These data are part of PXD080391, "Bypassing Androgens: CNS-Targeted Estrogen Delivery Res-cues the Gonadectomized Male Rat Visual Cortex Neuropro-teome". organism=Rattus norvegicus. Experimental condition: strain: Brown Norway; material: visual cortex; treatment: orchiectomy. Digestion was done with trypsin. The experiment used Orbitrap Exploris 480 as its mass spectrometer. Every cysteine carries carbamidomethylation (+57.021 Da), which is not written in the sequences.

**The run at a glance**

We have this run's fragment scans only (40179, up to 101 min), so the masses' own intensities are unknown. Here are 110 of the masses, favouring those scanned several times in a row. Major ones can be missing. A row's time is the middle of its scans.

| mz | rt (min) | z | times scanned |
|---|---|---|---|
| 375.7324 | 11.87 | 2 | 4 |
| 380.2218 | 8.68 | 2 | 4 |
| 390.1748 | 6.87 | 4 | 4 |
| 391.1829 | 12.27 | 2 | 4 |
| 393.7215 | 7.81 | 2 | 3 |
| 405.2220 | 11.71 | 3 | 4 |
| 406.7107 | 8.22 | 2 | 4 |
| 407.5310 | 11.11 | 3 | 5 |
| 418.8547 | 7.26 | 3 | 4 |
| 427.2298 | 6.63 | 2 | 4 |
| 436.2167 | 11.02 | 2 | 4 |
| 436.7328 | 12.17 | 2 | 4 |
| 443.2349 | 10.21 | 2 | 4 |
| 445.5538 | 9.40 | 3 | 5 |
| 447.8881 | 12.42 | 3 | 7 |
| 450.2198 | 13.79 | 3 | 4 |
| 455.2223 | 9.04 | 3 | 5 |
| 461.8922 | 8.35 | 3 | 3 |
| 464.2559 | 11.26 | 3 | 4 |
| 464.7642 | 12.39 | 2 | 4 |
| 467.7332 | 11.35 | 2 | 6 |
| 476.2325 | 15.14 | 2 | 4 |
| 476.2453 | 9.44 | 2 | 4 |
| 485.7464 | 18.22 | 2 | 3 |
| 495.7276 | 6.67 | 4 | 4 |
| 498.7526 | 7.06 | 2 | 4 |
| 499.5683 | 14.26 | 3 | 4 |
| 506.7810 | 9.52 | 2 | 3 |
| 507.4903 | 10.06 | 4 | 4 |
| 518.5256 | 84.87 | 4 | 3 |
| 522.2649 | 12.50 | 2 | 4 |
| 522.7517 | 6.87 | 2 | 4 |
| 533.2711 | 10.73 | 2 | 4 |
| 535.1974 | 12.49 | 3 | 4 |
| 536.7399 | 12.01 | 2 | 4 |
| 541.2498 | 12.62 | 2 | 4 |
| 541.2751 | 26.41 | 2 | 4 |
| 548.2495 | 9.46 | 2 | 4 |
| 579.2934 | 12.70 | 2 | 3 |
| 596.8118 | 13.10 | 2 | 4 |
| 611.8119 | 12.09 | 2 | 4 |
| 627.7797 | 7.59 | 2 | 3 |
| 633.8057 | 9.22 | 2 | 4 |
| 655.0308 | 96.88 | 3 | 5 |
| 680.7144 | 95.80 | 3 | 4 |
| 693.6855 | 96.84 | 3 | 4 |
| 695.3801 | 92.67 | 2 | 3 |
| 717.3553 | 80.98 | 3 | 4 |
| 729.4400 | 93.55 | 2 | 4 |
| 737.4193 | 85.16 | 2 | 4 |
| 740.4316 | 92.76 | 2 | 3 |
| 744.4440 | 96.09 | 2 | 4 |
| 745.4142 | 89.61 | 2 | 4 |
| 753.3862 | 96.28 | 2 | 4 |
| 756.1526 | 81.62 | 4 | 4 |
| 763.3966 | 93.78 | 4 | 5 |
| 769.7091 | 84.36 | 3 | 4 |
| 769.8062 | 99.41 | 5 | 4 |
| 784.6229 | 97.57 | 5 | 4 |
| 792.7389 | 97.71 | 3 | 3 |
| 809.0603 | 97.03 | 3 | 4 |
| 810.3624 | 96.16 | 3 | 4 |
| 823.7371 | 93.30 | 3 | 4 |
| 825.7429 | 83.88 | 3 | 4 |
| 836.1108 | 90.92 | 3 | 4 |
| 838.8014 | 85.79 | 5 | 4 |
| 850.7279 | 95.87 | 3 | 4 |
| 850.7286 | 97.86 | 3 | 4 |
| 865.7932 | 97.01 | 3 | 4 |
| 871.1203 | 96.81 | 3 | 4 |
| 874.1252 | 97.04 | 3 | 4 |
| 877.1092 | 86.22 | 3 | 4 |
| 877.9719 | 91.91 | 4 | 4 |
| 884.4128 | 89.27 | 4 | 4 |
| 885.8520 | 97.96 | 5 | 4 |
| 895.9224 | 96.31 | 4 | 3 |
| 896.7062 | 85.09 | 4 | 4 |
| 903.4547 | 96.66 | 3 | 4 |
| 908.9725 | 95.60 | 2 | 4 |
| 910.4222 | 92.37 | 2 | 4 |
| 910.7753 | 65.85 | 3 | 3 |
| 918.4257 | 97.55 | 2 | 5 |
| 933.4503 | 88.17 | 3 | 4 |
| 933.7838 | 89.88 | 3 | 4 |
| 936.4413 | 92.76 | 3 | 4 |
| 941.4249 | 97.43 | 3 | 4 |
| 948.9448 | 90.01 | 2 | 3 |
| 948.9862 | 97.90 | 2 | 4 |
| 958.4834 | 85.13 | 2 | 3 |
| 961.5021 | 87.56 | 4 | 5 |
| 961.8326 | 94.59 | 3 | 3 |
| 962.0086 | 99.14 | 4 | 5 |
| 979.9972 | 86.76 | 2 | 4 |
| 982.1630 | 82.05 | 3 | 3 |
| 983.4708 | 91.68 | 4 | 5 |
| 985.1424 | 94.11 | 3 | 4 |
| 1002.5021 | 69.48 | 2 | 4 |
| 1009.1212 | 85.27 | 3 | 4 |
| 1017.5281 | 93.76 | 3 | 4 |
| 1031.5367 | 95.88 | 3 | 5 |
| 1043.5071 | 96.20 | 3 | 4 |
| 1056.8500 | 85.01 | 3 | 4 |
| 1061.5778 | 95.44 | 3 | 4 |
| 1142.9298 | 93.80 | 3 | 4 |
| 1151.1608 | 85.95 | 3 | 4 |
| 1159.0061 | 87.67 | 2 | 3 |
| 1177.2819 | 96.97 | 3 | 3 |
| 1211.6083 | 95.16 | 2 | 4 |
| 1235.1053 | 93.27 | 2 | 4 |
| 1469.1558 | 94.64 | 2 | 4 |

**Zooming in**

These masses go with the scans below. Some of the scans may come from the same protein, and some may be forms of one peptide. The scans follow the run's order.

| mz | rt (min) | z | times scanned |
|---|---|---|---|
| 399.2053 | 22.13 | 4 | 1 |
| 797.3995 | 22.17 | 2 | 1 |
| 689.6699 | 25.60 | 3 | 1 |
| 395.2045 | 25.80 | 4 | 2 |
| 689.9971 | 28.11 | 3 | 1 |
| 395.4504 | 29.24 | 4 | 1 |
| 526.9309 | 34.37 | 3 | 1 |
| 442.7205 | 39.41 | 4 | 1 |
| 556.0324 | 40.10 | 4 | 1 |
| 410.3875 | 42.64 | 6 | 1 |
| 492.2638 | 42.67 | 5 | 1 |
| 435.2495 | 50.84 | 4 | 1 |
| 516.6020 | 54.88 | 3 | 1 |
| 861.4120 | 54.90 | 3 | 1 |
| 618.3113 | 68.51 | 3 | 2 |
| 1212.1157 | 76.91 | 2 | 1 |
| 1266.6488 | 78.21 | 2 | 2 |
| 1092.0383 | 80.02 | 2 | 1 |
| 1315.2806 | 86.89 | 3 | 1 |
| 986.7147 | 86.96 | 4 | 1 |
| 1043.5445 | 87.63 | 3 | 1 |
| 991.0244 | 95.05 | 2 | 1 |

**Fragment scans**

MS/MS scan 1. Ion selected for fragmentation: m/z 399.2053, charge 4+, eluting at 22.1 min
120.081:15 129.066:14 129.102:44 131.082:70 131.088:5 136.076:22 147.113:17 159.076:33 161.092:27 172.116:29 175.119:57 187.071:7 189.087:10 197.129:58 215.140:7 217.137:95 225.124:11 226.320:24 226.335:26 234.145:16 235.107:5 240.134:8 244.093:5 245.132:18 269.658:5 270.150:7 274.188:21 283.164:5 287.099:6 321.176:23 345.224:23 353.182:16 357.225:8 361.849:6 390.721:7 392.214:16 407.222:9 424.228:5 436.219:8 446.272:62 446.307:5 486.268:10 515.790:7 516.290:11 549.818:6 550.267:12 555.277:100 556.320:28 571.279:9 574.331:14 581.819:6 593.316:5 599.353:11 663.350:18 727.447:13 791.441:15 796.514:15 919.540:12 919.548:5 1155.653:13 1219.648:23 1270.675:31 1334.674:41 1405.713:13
Peaks accounted for: 175.119 = y1; 274.188 = y2; 550.267 = y4; 663.350 = y5; 791.441 = y6; 919.540 = y7; 581.819 = y9++; 1219.648 = y10; 407.222 = y10+++; 1334.674 = y11; 1405.713 = y12; 189.087 = b2; 357.225 = y3-CH4SO; 486.268 = y4-CH4SO; 599.353 = y5-CH4SO; 727.447 = y6-CH4SO; 515.790 = y8-H2O++; 549.818 = y9-CH4SO++; 1155.653 = y10-CH4SO; 1270.675 = y11-CH4SO; 161.092 = a2; 244.093 = int ADG; 287.099 = int DGN
Possible identities:
1. TSADGNEKKIEM(ox)VR [0.90]
From: 14-3-3 protein gamma (Ywhag, P61983)

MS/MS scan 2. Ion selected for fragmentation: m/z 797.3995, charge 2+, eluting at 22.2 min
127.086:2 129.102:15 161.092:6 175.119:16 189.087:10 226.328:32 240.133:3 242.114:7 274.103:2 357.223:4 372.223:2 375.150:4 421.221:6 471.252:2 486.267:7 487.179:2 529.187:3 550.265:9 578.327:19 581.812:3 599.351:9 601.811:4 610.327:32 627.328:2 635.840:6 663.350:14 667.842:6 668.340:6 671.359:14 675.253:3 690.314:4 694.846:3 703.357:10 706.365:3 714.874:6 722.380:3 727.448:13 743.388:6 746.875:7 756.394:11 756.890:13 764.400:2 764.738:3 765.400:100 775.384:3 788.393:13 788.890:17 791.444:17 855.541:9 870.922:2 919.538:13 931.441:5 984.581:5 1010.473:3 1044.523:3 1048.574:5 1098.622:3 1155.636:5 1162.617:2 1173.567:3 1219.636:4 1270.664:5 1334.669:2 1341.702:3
Same neutral mass as scan 1, at another charge and at about the same time. Recurring here: that scan's y1, y4, y5, y6, y7, y9++, y10 and y11.
Peaks accounted for: 175.119 = y1; 421.221 = y3; 550.265 = y4; 663.350 = y5; 791.444 = y6; 919.538 = y7; 1048.574 = y8; 1162.617 = y9; 581.812 = y9++; 1219.636 = y10; 610.327 = y10++; 1334.669 = y11; 667.842 = y11++; 703.357 = y12++; 746.875 = y13++; 189.087 = b2; 375.150 = b4; 675.253 = b7; 931.441 = b9; 1044.523 = b10; 1173.567 = b11; 357.223 = y3-CH4SO; 486.267 = y4-CH4SO; 599.351 = y5-CH4SO; 727.448 = y6-CH4SO; 855.541 = y7-CH4SO; 984.581 = y8-CH4SO; 1098.622 = y9-CH4SO; 578.327 = y10-CH4SO++; 601.811 = y10-NH3++; 1270.664 = y11-CH4SO; 635.840 = y11-CH4SO++; 1341.702 = y12-CH4SO; 671.359 = y12-CH4SO++; 694.846 = y12-NH3++; 714.874 = y13-CH4SO++; 242.114 = b3-H2O; 529.187 = b6-NH3; 161.092 = a2; 765.400 = parent-CH4SO++; 788.393 = parent-H2O++; 788.890 = parent-NH3++; 274.103 = int SAD; 668.340 = y11++ M+1
Possible identities:
1. TSADGNEKKIEM(ox)VR [0.99]
From: 14-3-3 protein gamma (Ywhag, P61983)

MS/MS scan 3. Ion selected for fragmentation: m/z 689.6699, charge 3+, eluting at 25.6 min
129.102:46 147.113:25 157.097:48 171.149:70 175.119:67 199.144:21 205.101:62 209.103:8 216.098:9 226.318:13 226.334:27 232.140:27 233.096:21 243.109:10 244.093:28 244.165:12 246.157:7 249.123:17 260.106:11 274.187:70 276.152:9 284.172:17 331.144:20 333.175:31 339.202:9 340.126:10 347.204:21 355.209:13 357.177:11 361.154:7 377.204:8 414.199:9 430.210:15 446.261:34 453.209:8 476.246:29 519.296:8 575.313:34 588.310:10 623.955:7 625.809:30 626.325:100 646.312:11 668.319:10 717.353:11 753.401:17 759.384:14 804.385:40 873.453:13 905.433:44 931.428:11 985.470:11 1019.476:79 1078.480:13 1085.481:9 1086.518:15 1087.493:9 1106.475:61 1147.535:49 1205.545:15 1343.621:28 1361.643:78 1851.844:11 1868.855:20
Peaks accounted for: 147.113 = y1; 284.172 = y2; 355.209 = y3; 759.384 = y7; 931.428 = y9; 1868.855 = y17; 199.144 = b2; 129.102 = y1-H2O; 1851.844 = y17-NH3; 171.149 = a2
Possible identities:
1. VVSDHLKENNGDSSMVAHK [0.90]
From: Protein phosphatase 1E (Ppm1e, Q80Z30)
Likely also present: TMQNTNDVETAR (2+, m/z 690.32): 175.119 = y1; 233.096 = b2; 246.157 = y2; 347.204 = y3; 361.154 = b3; 476.246 = y4; 575.313 = y5; 804.385 = y7; 905.433 = y8; 1019.476 = y9; 1147.535 = y10

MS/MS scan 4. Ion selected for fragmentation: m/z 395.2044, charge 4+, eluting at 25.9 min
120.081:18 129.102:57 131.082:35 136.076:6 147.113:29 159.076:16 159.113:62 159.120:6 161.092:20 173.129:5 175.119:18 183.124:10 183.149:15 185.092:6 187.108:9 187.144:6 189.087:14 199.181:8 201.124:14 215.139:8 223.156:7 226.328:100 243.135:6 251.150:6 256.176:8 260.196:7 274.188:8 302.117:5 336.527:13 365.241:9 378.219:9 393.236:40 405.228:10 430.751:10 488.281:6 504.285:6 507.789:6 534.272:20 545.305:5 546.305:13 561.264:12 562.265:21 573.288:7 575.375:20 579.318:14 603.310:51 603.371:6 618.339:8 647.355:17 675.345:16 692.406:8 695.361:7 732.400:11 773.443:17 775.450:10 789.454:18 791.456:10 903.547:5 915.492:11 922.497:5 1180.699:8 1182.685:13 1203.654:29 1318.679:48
Compared with scan 2, the neutral mass is about 16.00 Da lighter. Recurring here: scan 2's b2 and y1. Shifted by that mass: that scan's y3 to 405.228, y4 to 534.272, y5 to 647.355, y6 to 775.450, y7 to 903.547.
Peaks accounted for: 175.119 = y1; 274.188 = y2; 405.228 = y3; 534.272 = y4; 647.355 = y5; 775.450 = y6; 903.547 = y7; 1203.654 = y10; 1318.679 = y11; 695.361 = y12++; 189.087 = b2; 507.789 = y8-H2O++; 161.092 = a2
Possible identities:
1. TSADGNEKKIEMVR [0.99]
From: 14-3-3 protein gamma (Ywhag, P61983)
Likely also present: RVHPISTMIK (3+, m/z 394.57): 147.113 = y1; 256.176 = b2; 260.196 = y2; 393.236 = b3; 579.318 = y5; 603.371 = b5; 692.406 = y6; 789.454 = y7; 791.456 = b7; 922.497 = b8

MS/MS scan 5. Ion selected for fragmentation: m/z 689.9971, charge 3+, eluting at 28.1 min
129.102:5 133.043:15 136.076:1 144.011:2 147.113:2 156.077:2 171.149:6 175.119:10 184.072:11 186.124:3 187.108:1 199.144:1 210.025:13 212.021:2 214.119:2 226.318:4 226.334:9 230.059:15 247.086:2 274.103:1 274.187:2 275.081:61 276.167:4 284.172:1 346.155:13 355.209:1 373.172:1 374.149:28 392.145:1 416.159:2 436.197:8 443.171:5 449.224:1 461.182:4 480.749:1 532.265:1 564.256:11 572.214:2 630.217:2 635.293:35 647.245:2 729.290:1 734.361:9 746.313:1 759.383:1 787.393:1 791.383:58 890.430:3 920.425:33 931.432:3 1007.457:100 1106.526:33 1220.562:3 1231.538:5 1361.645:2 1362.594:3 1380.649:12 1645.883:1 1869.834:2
Relative to scan 3, the neutral mass is about 0.98 Da heavier. The peaks in common include that scan's b2, y1, y2, y3, y7 and y9. Moved by the same mass: that scan's y17 to 1869.834.
Peaks accounted for: 147.113 = y1; 284.172 = y2; 355.209 = y3; 759.383 = y7; 931.432 = y9; 1869.834 = y17; 199.144 = b2; 129.102 = y1-H2O; 171.149 = a2
Possible identities:
1. VVSDHLKENN(deam)GDSSMVAHK [0.65]
2. VVSDHLKEN(deam)NGDSSMVAHK [0.10]
3. something else [0.25]
The fragments leave the site open.
From: Protein phosphatase 1E (Ppm1e, Q80Z30), if the peptide is right

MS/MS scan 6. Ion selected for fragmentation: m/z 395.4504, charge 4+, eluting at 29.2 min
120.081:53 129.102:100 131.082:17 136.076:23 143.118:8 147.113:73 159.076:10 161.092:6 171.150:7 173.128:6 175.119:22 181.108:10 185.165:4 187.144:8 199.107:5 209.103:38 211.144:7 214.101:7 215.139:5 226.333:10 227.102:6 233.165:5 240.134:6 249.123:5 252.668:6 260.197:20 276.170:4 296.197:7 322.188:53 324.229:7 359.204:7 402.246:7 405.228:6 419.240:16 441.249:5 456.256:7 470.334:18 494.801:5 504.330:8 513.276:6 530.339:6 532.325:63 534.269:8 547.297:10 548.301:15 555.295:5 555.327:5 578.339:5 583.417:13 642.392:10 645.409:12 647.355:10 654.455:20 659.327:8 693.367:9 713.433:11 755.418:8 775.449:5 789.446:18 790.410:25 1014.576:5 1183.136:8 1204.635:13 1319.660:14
Compared with scan 4, this peptide measures about 0.98 Da heavier. Shared peaks include that scan's y1, y3, y4, y5 and y6. Shifted by that mass: that scan's y10 to 1204.635, y11 to 1319.660.
Peaks accounted for: 175.119 = y1; 405.228 = y3; 534.269 = y4; 647.355 = y5; 775.449 = y6; 1204.635 = y10; 1319.660 = y11; 1014.576 = y8-H2O; 161.092 = a2
Possible identities:
1. TSADGN(deam)EKKIEMVR [0.85]
2. something else [0.15]
From: 14-3-3 protein gamma (Ywhag, P61983)

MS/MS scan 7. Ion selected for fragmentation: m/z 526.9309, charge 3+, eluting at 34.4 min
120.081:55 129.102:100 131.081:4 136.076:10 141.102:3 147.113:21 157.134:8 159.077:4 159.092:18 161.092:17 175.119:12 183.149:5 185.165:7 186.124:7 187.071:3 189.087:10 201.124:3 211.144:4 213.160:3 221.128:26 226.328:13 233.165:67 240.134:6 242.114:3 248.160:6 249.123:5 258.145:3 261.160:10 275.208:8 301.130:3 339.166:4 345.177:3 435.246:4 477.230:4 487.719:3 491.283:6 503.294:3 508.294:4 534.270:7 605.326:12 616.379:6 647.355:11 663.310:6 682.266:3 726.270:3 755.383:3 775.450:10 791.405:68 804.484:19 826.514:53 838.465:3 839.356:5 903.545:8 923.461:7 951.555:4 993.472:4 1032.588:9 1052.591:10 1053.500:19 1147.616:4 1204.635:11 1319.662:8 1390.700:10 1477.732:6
The same neutral mass as scan 6, in a different charge state, but 5 min later. Recurring here: that scan's y1, y4, y5, y6, y10 and y11.
Peaks accounted for: 175.119 = y1; 534.270 = y4; 647.355 = y5; 775.450 = y6; 903.545 = y7; 1032.588 = y8; 1147.616 = y9; 1204.635 = y10; 1319.662 = y11; 1390.700 = y12; 1477.732 = y13; 189.087 = b2; 242.114 = b3-H2O; 161.092 = a2
Possible identities:
1. TSADGN(deam)EKKIEMVR [0.98]
From: 14-3-3 protein gamma (Ywhag, P61983)

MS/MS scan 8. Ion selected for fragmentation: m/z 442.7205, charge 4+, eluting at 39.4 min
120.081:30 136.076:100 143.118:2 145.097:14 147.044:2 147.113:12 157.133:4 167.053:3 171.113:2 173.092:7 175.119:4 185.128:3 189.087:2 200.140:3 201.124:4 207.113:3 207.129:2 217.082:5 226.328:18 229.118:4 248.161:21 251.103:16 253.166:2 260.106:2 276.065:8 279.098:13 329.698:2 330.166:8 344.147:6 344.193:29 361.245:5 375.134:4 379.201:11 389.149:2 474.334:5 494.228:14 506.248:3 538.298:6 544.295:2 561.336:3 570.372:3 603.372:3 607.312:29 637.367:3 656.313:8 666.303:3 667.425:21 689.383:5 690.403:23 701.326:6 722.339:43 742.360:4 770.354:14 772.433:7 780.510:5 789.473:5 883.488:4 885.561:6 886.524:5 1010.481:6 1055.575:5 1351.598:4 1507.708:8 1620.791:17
Peaks accounted for: 175.119 = y1; 666.303 = y5; 1010.481 = y8; 1351.598 = y11; 1507.708 = y12; 1620.791 = y13; 120.081 = immonium F
Possible identities:
1. FLRPEDSTRPSCFR [0.90]
From: Phosphoribosylformylglycinamidine synthase (Pfas, D4AB17)
Likely also present: YDIDMTK (2+, m/z 443.21): 147.113 = y1; 248.161 = y2; 279.098 = b2; 379.201 = y3; 494.228 = y4; 607.312 = y5; 722.339 = y6

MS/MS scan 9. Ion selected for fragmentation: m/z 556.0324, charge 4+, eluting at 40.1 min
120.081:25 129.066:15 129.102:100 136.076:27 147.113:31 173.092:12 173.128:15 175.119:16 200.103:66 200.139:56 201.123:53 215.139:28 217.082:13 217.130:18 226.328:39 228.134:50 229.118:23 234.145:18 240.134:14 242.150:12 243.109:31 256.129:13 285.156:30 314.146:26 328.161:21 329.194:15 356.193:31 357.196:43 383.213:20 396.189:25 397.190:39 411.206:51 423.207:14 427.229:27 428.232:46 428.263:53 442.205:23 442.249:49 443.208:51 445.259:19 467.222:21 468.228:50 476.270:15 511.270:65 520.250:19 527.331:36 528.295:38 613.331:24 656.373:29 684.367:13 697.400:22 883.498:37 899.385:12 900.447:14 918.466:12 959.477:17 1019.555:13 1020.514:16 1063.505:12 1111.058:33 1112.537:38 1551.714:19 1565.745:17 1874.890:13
Peaks accounted for: 147.113 = y1; 234.145 = y2; 476.270 = y4; 613.331 = y5; 684.367 = y6; 900.447 = y8; 1063.505 = y9; 1565.745 = y14; 329.194 = b3; 428.263 = b4; 527.331 = b5; 656.373 = b6; 959.477 = b9; 1874.890 = b17; 129.102 = y1-H2O; 1111.058 = parent++; 136.076 = immonium Y
Possible identities:
1. RATVVESSEKAYSEAHEISK [0.99]
From: 14-3-3 protein gamma (Ywhag, P61983)

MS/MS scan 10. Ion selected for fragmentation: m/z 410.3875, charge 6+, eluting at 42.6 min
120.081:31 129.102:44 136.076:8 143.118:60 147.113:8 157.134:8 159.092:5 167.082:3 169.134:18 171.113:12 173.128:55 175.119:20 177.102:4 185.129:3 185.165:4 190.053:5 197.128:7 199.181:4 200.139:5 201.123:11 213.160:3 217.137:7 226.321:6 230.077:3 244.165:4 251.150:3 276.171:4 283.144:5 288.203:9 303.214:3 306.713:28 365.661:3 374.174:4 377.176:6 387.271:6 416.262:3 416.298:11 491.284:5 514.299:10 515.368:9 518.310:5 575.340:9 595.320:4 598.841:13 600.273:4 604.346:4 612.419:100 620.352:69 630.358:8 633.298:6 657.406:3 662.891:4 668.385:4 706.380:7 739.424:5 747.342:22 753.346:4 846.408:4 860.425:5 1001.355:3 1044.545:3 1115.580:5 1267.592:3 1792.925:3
Peaks accounted for: 175.119 = y1; 288.203 = y2; 387.271 = y3; 668.385 = y6; 739.424 = y7; 1792.925 = y17; 518.310 = b5; 1115.580 = y11-H2O; 120.081 = immonium F; 136.076 = immonium Y
Possible identities:
1. APVLHFYVRPSGHEGAASGHVLR [0.90]
From: Phosphoribosylformylglycinamidine synthase (Pfas, D4AB17)

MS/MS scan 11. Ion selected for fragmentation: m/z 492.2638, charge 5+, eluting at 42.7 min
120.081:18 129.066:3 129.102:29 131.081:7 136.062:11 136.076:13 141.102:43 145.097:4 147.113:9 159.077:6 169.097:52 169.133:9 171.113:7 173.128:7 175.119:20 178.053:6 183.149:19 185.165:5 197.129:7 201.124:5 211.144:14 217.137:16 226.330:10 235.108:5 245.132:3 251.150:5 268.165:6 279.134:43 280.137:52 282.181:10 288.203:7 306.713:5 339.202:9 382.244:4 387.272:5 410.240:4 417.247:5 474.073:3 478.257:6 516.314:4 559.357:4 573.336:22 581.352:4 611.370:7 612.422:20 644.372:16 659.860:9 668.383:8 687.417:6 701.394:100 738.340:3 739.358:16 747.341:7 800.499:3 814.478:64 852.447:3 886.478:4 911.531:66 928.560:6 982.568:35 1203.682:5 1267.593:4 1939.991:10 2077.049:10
The same neutral mass as scan 10, in a different charge state and at about the same time. Shared peaks include scan 10's y1, y2, y3 and y6.
Peaks accounted for: 175.119 = y1; 288.203 = y2; 387.272 = y3; 581.352 = y5; 668.383 = y6; 1939.991 = y18; 2077.049 = y19; 169.097 = b2; 268.165 = b3; 141.102 = a2; 120.081 = immonium F; 136.076 = immonium Y
Possible identities:
1. APVLHFYVRPSGHEGAASGHVLR [0.90]
From: Phosphoribosylformylglycinamidine synthase (Pfas, D4AB17)

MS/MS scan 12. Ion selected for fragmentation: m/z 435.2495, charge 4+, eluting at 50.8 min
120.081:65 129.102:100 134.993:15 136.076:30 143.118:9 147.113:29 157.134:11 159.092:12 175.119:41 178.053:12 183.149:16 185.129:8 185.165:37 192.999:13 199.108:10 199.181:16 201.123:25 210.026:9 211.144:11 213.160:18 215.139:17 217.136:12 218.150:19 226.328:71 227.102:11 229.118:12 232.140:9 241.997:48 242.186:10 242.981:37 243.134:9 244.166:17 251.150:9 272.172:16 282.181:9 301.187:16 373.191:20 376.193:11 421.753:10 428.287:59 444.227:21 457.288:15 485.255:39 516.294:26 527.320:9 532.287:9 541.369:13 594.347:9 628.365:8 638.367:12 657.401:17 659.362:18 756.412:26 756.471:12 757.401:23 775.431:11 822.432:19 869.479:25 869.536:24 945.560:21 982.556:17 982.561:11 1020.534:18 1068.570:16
Peaks accounted for: 175.119 = y1; 272.172 = y2; 457.288 = y4; 594.347 = y5; 822.432 = y7; 485.255 = y8++; 1068.570 = y9; 373.191 = b3; 444.227 = b4; 217.136 = a2; 869.479 = parent++; 120.081 = immonium F
Possible identities:
1. MIQAILVFNNHGKPR [0.90]
2. VEGEIKVPEVDIKGPK via the M+1 peak [0.05]
The evidence is split between these peptides.
From: Adaptor related protein complex 3 subunit sigma 2 (Ap3s2, A0A0G2K302)

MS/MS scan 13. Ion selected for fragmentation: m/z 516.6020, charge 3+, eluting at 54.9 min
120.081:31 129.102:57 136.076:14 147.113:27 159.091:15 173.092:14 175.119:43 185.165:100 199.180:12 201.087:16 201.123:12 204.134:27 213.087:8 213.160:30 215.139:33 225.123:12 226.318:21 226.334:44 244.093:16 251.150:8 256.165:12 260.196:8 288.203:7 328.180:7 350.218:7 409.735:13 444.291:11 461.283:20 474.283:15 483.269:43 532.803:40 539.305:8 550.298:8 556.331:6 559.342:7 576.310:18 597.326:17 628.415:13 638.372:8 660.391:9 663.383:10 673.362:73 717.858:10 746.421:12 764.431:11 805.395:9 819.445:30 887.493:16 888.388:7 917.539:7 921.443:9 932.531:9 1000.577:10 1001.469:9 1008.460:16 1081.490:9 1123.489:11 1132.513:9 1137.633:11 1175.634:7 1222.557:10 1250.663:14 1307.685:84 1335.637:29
Peaks accounted for: 147.113 = y1; 204.134 = y2; 1008.460 = y8; 1123.489 = y9; 1222.557 = y10; 1335.637 = y11; 717.858 = y12++; 213.160 = b2; 129.102 = y1-H2O; 185.165 = a2
Possible identities:
1. IVLVDDRECLMGK [0.99]
From: Phosphoribosylformylglycinamidine synthase (Pfas, D4AB17)

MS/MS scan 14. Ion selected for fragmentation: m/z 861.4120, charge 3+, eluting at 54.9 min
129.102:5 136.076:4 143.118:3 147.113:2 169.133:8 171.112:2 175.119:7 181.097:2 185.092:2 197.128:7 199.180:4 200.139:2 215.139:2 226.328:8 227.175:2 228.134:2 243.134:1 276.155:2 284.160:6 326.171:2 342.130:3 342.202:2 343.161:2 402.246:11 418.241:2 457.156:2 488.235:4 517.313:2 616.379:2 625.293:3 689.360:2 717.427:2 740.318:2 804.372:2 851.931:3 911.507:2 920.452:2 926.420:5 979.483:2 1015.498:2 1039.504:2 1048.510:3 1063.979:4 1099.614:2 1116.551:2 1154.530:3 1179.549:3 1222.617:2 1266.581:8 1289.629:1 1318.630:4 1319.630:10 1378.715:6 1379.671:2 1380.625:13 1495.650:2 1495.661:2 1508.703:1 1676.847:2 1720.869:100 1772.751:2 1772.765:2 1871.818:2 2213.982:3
Peaks accounted for: 175.119 = y1; 1015.498 = y10; 1116.551 = y11; 804.372 = b15-NH3++; 136.076 = immonium Y
Possible identities:
1. YQSAGLHCLELGHTGEAGPQAMVR [0.60]
2. something else [0.40]
From: Phosphoribosylformylglycinamidine synthase (Pfas, D4AB17), if the peptide is right
Likely also present: LTELSMQDEELMKR (2+, m/z 861.92): 215.139 = b2; 920.452 = y7; 1048.510 = y8; 1179.549 = y9; 1266.581 = y10; 1379.671 = y11; 1508.703 = y12

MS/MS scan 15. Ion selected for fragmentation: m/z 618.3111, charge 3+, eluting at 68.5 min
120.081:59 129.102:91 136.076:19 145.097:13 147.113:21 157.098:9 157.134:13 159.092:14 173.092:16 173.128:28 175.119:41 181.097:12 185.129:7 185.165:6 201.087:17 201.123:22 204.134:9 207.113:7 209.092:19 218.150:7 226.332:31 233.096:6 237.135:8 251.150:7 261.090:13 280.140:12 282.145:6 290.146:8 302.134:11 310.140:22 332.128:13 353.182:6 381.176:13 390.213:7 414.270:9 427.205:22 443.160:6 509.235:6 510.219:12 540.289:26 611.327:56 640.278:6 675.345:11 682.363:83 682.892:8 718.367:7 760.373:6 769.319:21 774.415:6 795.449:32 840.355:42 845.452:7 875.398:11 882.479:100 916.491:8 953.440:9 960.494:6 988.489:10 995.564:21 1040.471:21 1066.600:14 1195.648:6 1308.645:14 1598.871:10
Peaks accounted for: 175.119 = y1; 290.146 = y2; 427.205 = y3; 540.289 = y4; 611.327 = y5; 682.363 = y6; 795.449 = y7; 882.479 = y8; 995.564 = y9; 1066.600 = y10; 1195.648 = y11; 209.092 = b2-NH3; 310.140 = b3-NH3; 381.176 = b4-NH3; 509.235 = b5-H2O; 510.219 = b5-NH3; 640.278 = b6-H2O; 769.319 = b7-H2O; 840.355 = b8-H2O; 953.440 = b9-H2O; 1040.471 = b10-H2O; 145.097 = int TA-CO; 157.134 = int AI-CO; 173.092 = int TA; 173.128 = int IS-CO; 185.129 = int AI; 201.087 = int AE; 201.123 = int IS; 233.096 = int EM-CO; 251.150 = int LH; 261.090 = int EM; 302.134 = int TAE; 332.128 = int AEM
Possible identities:
1. QPTAEMEAISLAALHDR [0.99]
From: Phosphoribosylformylglycinamidine synthase (Pfas, D4AB17)

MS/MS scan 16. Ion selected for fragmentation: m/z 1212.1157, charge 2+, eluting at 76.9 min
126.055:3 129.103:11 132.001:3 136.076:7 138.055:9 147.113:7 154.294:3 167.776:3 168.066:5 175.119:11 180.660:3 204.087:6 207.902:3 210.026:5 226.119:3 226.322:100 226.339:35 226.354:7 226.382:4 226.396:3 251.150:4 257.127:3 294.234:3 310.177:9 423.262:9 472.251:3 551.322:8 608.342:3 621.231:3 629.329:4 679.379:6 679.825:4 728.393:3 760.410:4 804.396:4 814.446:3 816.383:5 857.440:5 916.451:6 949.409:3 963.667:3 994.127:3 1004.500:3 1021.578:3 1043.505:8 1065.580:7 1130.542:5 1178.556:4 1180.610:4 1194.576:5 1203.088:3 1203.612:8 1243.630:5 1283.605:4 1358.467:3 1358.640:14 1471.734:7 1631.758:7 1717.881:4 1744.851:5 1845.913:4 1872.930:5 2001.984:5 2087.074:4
Peaks accounted for: 147.113 = y1; 310.177 = y2; 423.262 = y3; 551.322 = y4; 679.379 = y5; 1065.580 = y8; 1180.610 = y9; 629.329 = b5; 728.393 = b6; 857.440 = b7; 1043.505 = b9; 1130.542 = b10; 1243.630 = b11; 1358.640 = b12; 679.825 = b12++; 1471.734 = b13; 1631.758 = b14; 816.383 = b14++; 1744.851 = b15; 1872.930 = b16; 129.103 = y1-H2O; 1203.612 = parent-NH3++; 136.076 = immonium Y
Possible identities:
1. ITREEVEGESLDLCLQQLYK [0.90]
From: Protein phosphatase 1E (Ppm1e, Q80Z30)

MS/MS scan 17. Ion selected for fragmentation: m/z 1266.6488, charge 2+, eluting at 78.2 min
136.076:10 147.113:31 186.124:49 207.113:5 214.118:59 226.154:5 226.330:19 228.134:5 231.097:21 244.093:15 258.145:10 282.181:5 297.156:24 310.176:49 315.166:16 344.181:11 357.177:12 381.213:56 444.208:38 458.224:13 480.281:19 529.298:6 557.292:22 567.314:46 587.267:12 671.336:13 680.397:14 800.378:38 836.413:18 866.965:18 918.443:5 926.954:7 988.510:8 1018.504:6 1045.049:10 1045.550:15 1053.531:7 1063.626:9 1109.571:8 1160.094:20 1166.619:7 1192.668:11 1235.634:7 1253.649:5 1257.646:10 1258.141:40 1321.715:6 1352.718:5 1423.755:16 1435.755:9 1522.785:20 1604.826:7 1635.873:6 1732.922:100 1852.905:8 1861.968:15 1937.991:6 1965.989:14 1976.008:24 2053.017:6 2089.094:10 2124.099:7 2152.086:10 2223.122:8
Peaks accounted for: 147.113 = y1; 310.176 = y2; 381.213 = y3; 480.281 = y4; 567.314 = y5; 680.397 = y6; 1063.626 = y9; 1192.668 = y10; 1321.715 = y11; 1435.755 = y12; 1522.785 = y13; 1635.873 = y14; 1732.922 = y15; 866.965 = y15++; 1861.968 = y16; 1976.008 = y17; 988.510 = y17++; 2089.094 = y18; 1045.049 = y18++; 1109.571 = y19++; 1160.094 = y20++; 214.118 = b2; 315.166 = b3; 444.208 = b4; 557.292 = b5; 671.336 = b6; 800.378 = b7; 1852.905 = b16; 926.954 = b16++; 1965.989 = b17; 2053.017 = b18; 2152.086 = b19; 2223.122 = b20; 297.156 = b3-H2O; 918.443 = b16-NH3++; 1018.504 = b18-NH3++; 186.124 = a2; 529.298 = a5; 1937.991 = a17; 2124.099 = a19; 1257.646 = parent-H2O++; 1258.141 = parent-NH3++; 228.134 = int LN; 231.097 = int TE; 244.093 = int NE; 258.145 = int SVA; 344.181 = int TEL; 357.177 = int ELN; 458.224 = int TELN; 136.076 = immonium Y; 1045.550 = y18++ M+1
Possible identities:
1. NVTELNEPLSNEERNLLSVAYK [0.99]
From: 14-3-3 protein gamma (Ywhag, P61983)

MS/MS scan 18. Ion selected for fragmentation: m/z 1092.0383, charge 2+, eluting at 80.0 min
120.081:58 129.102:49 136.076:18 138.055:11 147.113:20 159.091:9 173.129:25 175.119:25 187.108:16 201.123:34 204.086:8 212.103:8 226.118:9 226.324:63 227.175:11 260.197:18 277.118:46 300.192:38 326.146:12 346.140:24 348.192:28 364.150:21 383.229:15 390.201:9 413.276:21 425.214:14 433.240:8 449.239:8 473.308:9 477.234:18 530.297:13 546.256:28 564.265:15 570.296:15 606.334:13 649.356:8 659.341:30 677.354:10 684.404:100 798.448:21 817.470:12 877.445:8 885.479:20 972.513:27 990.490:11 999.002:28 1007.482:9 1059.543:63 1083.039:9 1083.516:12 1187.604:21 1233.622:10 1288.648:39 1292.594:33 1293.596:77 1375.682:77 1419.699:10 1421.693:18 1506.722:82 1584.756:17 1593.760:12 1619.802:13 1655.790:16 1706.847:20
Peaks accounted for: 147.113 = y1; 260.197 = y2; 473.308 = y4; 684.404 = y6; 798.448 = y7; 885.479 = y8; 972.513 = y9; 1059.543 = y10; 1187.604 = y11; 1288.648 = y12; 1375.682 = y13; 1506.722 = y14; 1619.802 = y15; 1706.847 = y16; 201.123 = b2; 348.192 = b3; 477.234 = b4; 564.265 = b5; 677.354 = b6; 129.102 = y1-H2O; 546.256 = b5-H2O; 659.341 = b6-H2O; 173.129 = a2; 449.239 = a4; 649.356 = a6; 1083.039 = parent-H2O++; 1083.516 = parent-NH3++; 212.103 = int NP; 277.118 = int FE; 326.146 = int NPN; 346.140 = int FES-H2O; 364.150 = int FES; 390.201 = int LFE; 425.214 = int PNNV; 120.081 = immonium F
Possible identities:
1. SLFESIMSTQSSSNPNNVLK [0.99]
From: Phosphoribosylformylglycinamidine synthase (Pfas, D4AB17)

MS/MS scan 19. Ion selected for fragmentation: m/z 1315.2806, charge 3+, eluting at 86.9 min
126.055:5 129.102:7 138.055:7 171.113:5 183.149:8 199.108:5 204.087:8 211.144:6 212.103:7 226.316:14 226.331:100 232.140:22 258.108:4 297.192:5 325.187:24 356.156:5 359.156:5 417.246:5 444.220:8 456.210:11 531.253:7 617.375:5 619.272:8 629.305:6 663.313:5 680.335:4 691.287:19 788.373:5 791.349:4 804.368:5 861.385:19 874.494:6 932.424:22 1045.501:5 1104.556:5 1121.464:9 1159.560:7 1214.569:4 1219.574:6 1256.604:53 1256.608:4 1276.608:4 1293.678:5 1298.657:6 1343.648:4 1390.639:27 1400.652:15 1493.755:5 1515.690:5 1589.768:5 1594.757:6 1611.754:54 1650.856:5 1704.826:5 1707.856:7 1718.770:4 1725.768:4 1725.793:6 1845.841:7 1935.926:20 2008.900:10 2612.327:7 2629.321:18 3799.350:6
Peaks accounted for: 232.140 = y2; 444.220 = y4; 531.253 = y5; 691.287 = y6; 804.368 = y7; 861.385 = y8; 932.424 = y9; 1045.501 = y10; 1159.560 = y12; 1256.604 = y13; 1343.648 = y14; 1400.652 = y15; 1611.754 = y17; 1725.793 = y18; 1935.926 = y20; 171.113 = b2; 617.375 = b6; 874.494 = b8; 1104.556 = b10; 1219.574 = b11; 1276.608 = b12; 1390.639 = b13; 1845.841 = b17; 2008.900 = b18; 663.313 = y14-H2O++; 183.149 = int PL-CO; 199.108 = int PT; 211.144 = int PL; 212.103 = int NP; 258.108 = int EQ; 325.187 = int PLN; 356.156 = int PNGS; 359.156 = int TEQ; 456.210 = int PTEQ; 619.272 = int PTEQY
Possible identities:
1. GLVPLHWADDDGNPTEQYPLNPNGSPGGIAGICSPDGR [0.99]
From: Phosphoribosylformylglycinamidine synthase (Pfas, D4AB17)

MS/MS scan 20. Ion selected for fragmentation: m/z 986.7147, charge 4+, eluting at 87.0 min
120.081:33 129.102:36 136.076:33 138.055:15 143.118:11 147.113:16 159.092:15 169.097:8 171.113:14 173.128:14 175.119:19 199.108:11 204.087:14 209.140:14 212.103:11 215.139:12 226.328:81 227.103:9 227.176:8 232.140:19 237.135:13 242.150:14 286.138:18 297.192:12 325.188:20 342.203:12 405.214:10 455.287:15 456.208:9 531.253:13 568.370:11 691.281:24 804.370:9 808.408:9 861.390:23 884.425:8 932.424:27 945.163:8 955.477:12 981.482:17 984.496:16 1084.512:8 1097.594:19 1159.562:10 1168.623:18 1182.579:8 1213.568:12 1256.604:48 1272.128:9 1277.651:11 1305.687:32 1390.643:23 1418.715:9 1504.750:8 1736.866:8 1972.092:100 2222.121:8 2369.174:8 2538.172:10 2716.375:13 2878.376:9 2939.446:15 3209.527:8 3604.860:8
Same neutral mass as scan 19, in a different charge state and at about the same time. Shared peaks include that scan's y2, y5, y6, y7, y8, y9, y12 and y13.
Peaks accounted for: 175.119 = y1; 232.140 = y2; 531.253 = y5; 691.281 = y6; 804.370 = y7; 861.390 = y8; 932.424 = y9; 1159.562 = y12; 1256.604 = y13; 171.113 = b2; 1390.643 = b13; 1084.512 = y11-H2O; 143.118 = a2; 212.103 = int PGG; 242.150 = int GIA; 325.188 = int PLN; 456.208 = int PTEQ; 136.076 = immonium Y; 159.092 = immonium W
Possible identities:
1. GLVPLHWADDDGNPTEQYPLNPNGSPGGIAGICSPDGR [0.90]
From: Phosphoribosylformylglycinamidine synthase (Pfas, D4AB17)

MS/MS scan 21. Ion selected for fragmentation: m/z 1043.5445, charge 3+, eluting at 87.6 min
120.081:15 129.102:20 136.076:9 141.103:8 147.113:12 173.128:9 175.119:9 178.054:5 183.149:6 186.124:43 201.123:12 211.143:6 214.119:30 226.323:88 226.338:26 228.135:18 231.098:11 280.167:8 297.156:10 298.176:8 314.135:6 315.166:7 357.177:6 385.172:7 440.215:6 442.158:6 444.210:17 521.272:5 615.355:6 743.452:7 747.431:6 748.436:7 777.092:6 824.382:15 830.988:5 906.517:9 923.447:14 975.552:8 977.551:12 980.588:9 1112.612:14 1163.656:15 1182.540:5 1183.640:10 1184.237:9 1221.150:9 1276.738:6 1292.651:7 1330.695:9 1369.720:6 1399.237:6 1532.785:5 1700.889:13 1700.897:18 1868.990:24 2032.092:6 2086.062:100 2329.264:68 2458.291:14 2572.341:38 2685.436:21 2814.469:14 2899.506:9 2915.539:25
Relative to scan 17, the neutral mass is about 596.33 Da heavier. The peaks in common include that scan's b2, b3 and b4. Shifted by that mass: scan 17's y1 to 743.452 (y7 here), y2 to 906.517 (y8 here), y3 to 977.551 (y9 here), y5 to 1163.656 (y11 here), y6 to 1276.738 (y12 here).
Peaks accounted for: 175.119 = y1; 615.355 = y6; 743.452 = y7; 906.517 = y8; 977.551 = y9; 1163.656 = y11; 1276.738 = y12; 2032.092 = y18; 2329.264 = y21; 2458.291 = y22; 2572.341 = y23; 2685.436 = y24; 2814.469 = y25; 2915.539 = y26; 214.119 = b2; 315.166 = b3; 444.210 = b4; 1221.150 = y22-NH3++; 1399.237 = y25-NH3++; 297.156 = b3-H2O; 186.124 = a2; 228.135 = int VGA; 280.167 = int PLS-H2O; 298.176 = int PLS; 357.177 = int ELN; 136.076 = immonium Y
Possible identities:
1. NVTELNEPLSNEERNLLSVAYKNVVGAR [0.99]
From: 14-3-3 protein gamma (Ywhag, P61983)

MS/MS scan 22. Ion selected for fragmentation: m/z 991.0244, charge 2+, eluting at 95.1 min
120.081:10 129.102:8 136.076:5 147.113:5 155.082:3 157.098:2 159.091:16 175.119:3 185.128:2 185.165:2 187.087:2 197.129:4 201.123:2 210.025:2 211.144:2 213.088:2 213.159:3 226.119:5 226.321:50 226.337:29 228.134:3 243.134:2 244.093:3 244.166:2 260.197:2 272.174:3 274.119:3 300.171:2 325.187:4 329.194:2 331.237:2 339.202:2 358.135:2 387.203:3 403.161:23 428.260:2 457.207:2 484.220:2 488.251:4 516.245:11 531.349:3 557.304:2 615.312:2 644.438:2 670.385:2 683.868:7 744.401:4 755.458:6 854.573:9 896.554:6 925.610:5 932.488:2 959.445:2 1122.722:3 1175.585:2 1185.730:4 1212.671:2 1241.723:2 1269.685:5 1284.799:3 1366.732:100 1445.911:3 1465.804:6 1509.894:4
Peaks accounted for: 175.119 = y1; 272.174 = y2; 329.194 = y3; 428.260 = y4; 557.304 = y5; 670.385 = y6; 896.554 = y8; 1212.671 = y11; 1269.685 = y12; 1366.732 = y13; 683.868 = y13++; 1465.804 = y14; 403.161 = b3; 516.245 = b4; 615.312 = b5; 488.251 = a4; 129.102 = int VG-CO; 155.082 = int PG; 157.098 = int VG; 185.165 = int LV-CO; 197.129 = int VP; 213.159 = int LV; 243.134 = int LE; 274.119 = int SW; 300.171 = int WL; 387.203 = int SWL; 159.091 = immonium W
Possible identities:
1. ESWLVPGSNDLLLEVGPR [0.99]
From: Phosphoribosylformylglycinamidine synthase (Pfas, D4AB17)

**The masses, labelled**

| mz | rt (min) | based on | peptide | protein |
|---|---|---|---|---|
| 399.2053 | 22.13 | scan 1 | TSADGNEKKIEM(ox)VR | Ywhag |
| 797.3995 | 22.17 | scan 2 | TSADGNEKKIEM(ox)VR | Ywhag |
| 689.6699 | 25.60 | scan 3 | VVSDHLKENNGDSSMVAHK | Ppm1e |
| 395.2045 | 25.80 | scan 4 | TSADGNEKKIEMVR | Ywhag |
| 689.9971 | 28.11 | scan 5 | VVSDHLKENN(deam)GDSSMVAHK (uncertain) | Ppm1e, if the peptide is right |
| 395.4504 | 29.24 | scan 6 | TSADGN(deam)EKKIEMVR | Ywhag |
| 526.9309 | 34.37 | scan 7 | TSADGN(deam)EKKIEMVR | Ywhag |
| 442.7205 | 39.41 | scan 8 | FLRPEDSTRPSCFR | Pfas |
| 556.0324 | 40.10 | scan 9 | RATVVESSEKAYSEAHEISK | Ywhag |
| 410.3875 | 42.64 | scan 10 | APVLHFYVRPSGHEGAASGHVLR | Pfas |
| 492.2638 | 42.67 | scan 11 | APVLHFYVRPSGHEGAASGHVLR | Pfas |
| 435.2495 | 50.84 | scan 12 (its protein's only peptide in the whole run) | MIQAILVFNNHGKPR | Ap3s2 (rests on one peptide) |
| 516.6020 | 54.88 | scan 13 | IVLVDDRECLMGK | Pfas |
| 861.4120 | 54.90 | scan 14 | YQSAGLHCLELGHTGEAGPQAMVR (uncertain) | Pfas, if the peptide is right |
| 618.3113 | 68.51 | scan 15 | QPTAEMEAISLAALHDR | Pfas |
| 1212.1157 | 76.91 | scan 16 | ITREEVEGESLDLCLQQLYK | Ppm1e |
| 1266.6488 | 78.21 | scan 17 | NVTELNEPLSNEERNLLSVAYK | Ywhag |
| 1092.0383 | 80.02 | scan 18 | SLFESIMSTQSSSNPNNVLK | Pfas |
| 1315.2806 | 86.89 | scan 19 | GLVPLHWADDDGNPTEQYPLNPNGSPGGIAGICSPDGR | Pfas |
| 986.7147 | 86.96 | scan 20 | GLVPLHWADDDGNPTEQYPLNPNGSPGGIAGICSPDGR | Pfas |
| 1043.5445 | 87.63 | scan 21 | NVTELNEPLSNEERNLLSVAYKNVVGAR | Ywhag |
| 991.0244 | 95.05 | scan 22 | ESWLVPGSNDLLLEVGPR | Pfas |

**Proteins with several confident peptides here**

- Scans 1, 2, 4, 6, 7, 9, 17 and 21: 4 peptides of 14-3-3 protein gamma (Ywhag, P61983). These scans cover residues 29-56, 70-83 and 143-162 of its 247 residues.
- Scans 3 and 16: 2 peptides of Protein phosphatase 1E (Ppm1e, Q80Z30). These scans cover residues 132-151 and 446-464 of its 750 residues. Scan 5 may belong here too.
- Scans 8, 10, 11, 13, 15, 18, 19, 20 and 22: 7 peptides of Phosphoribosylformylglycinamidine synthase (Pfas, D4AB17). These scans cover residues 2-24, 76-93, 132-148, 249-268, 283-296, 598-610 and 1252-1289 of its 1337 residues. Scan 14 may belong here too.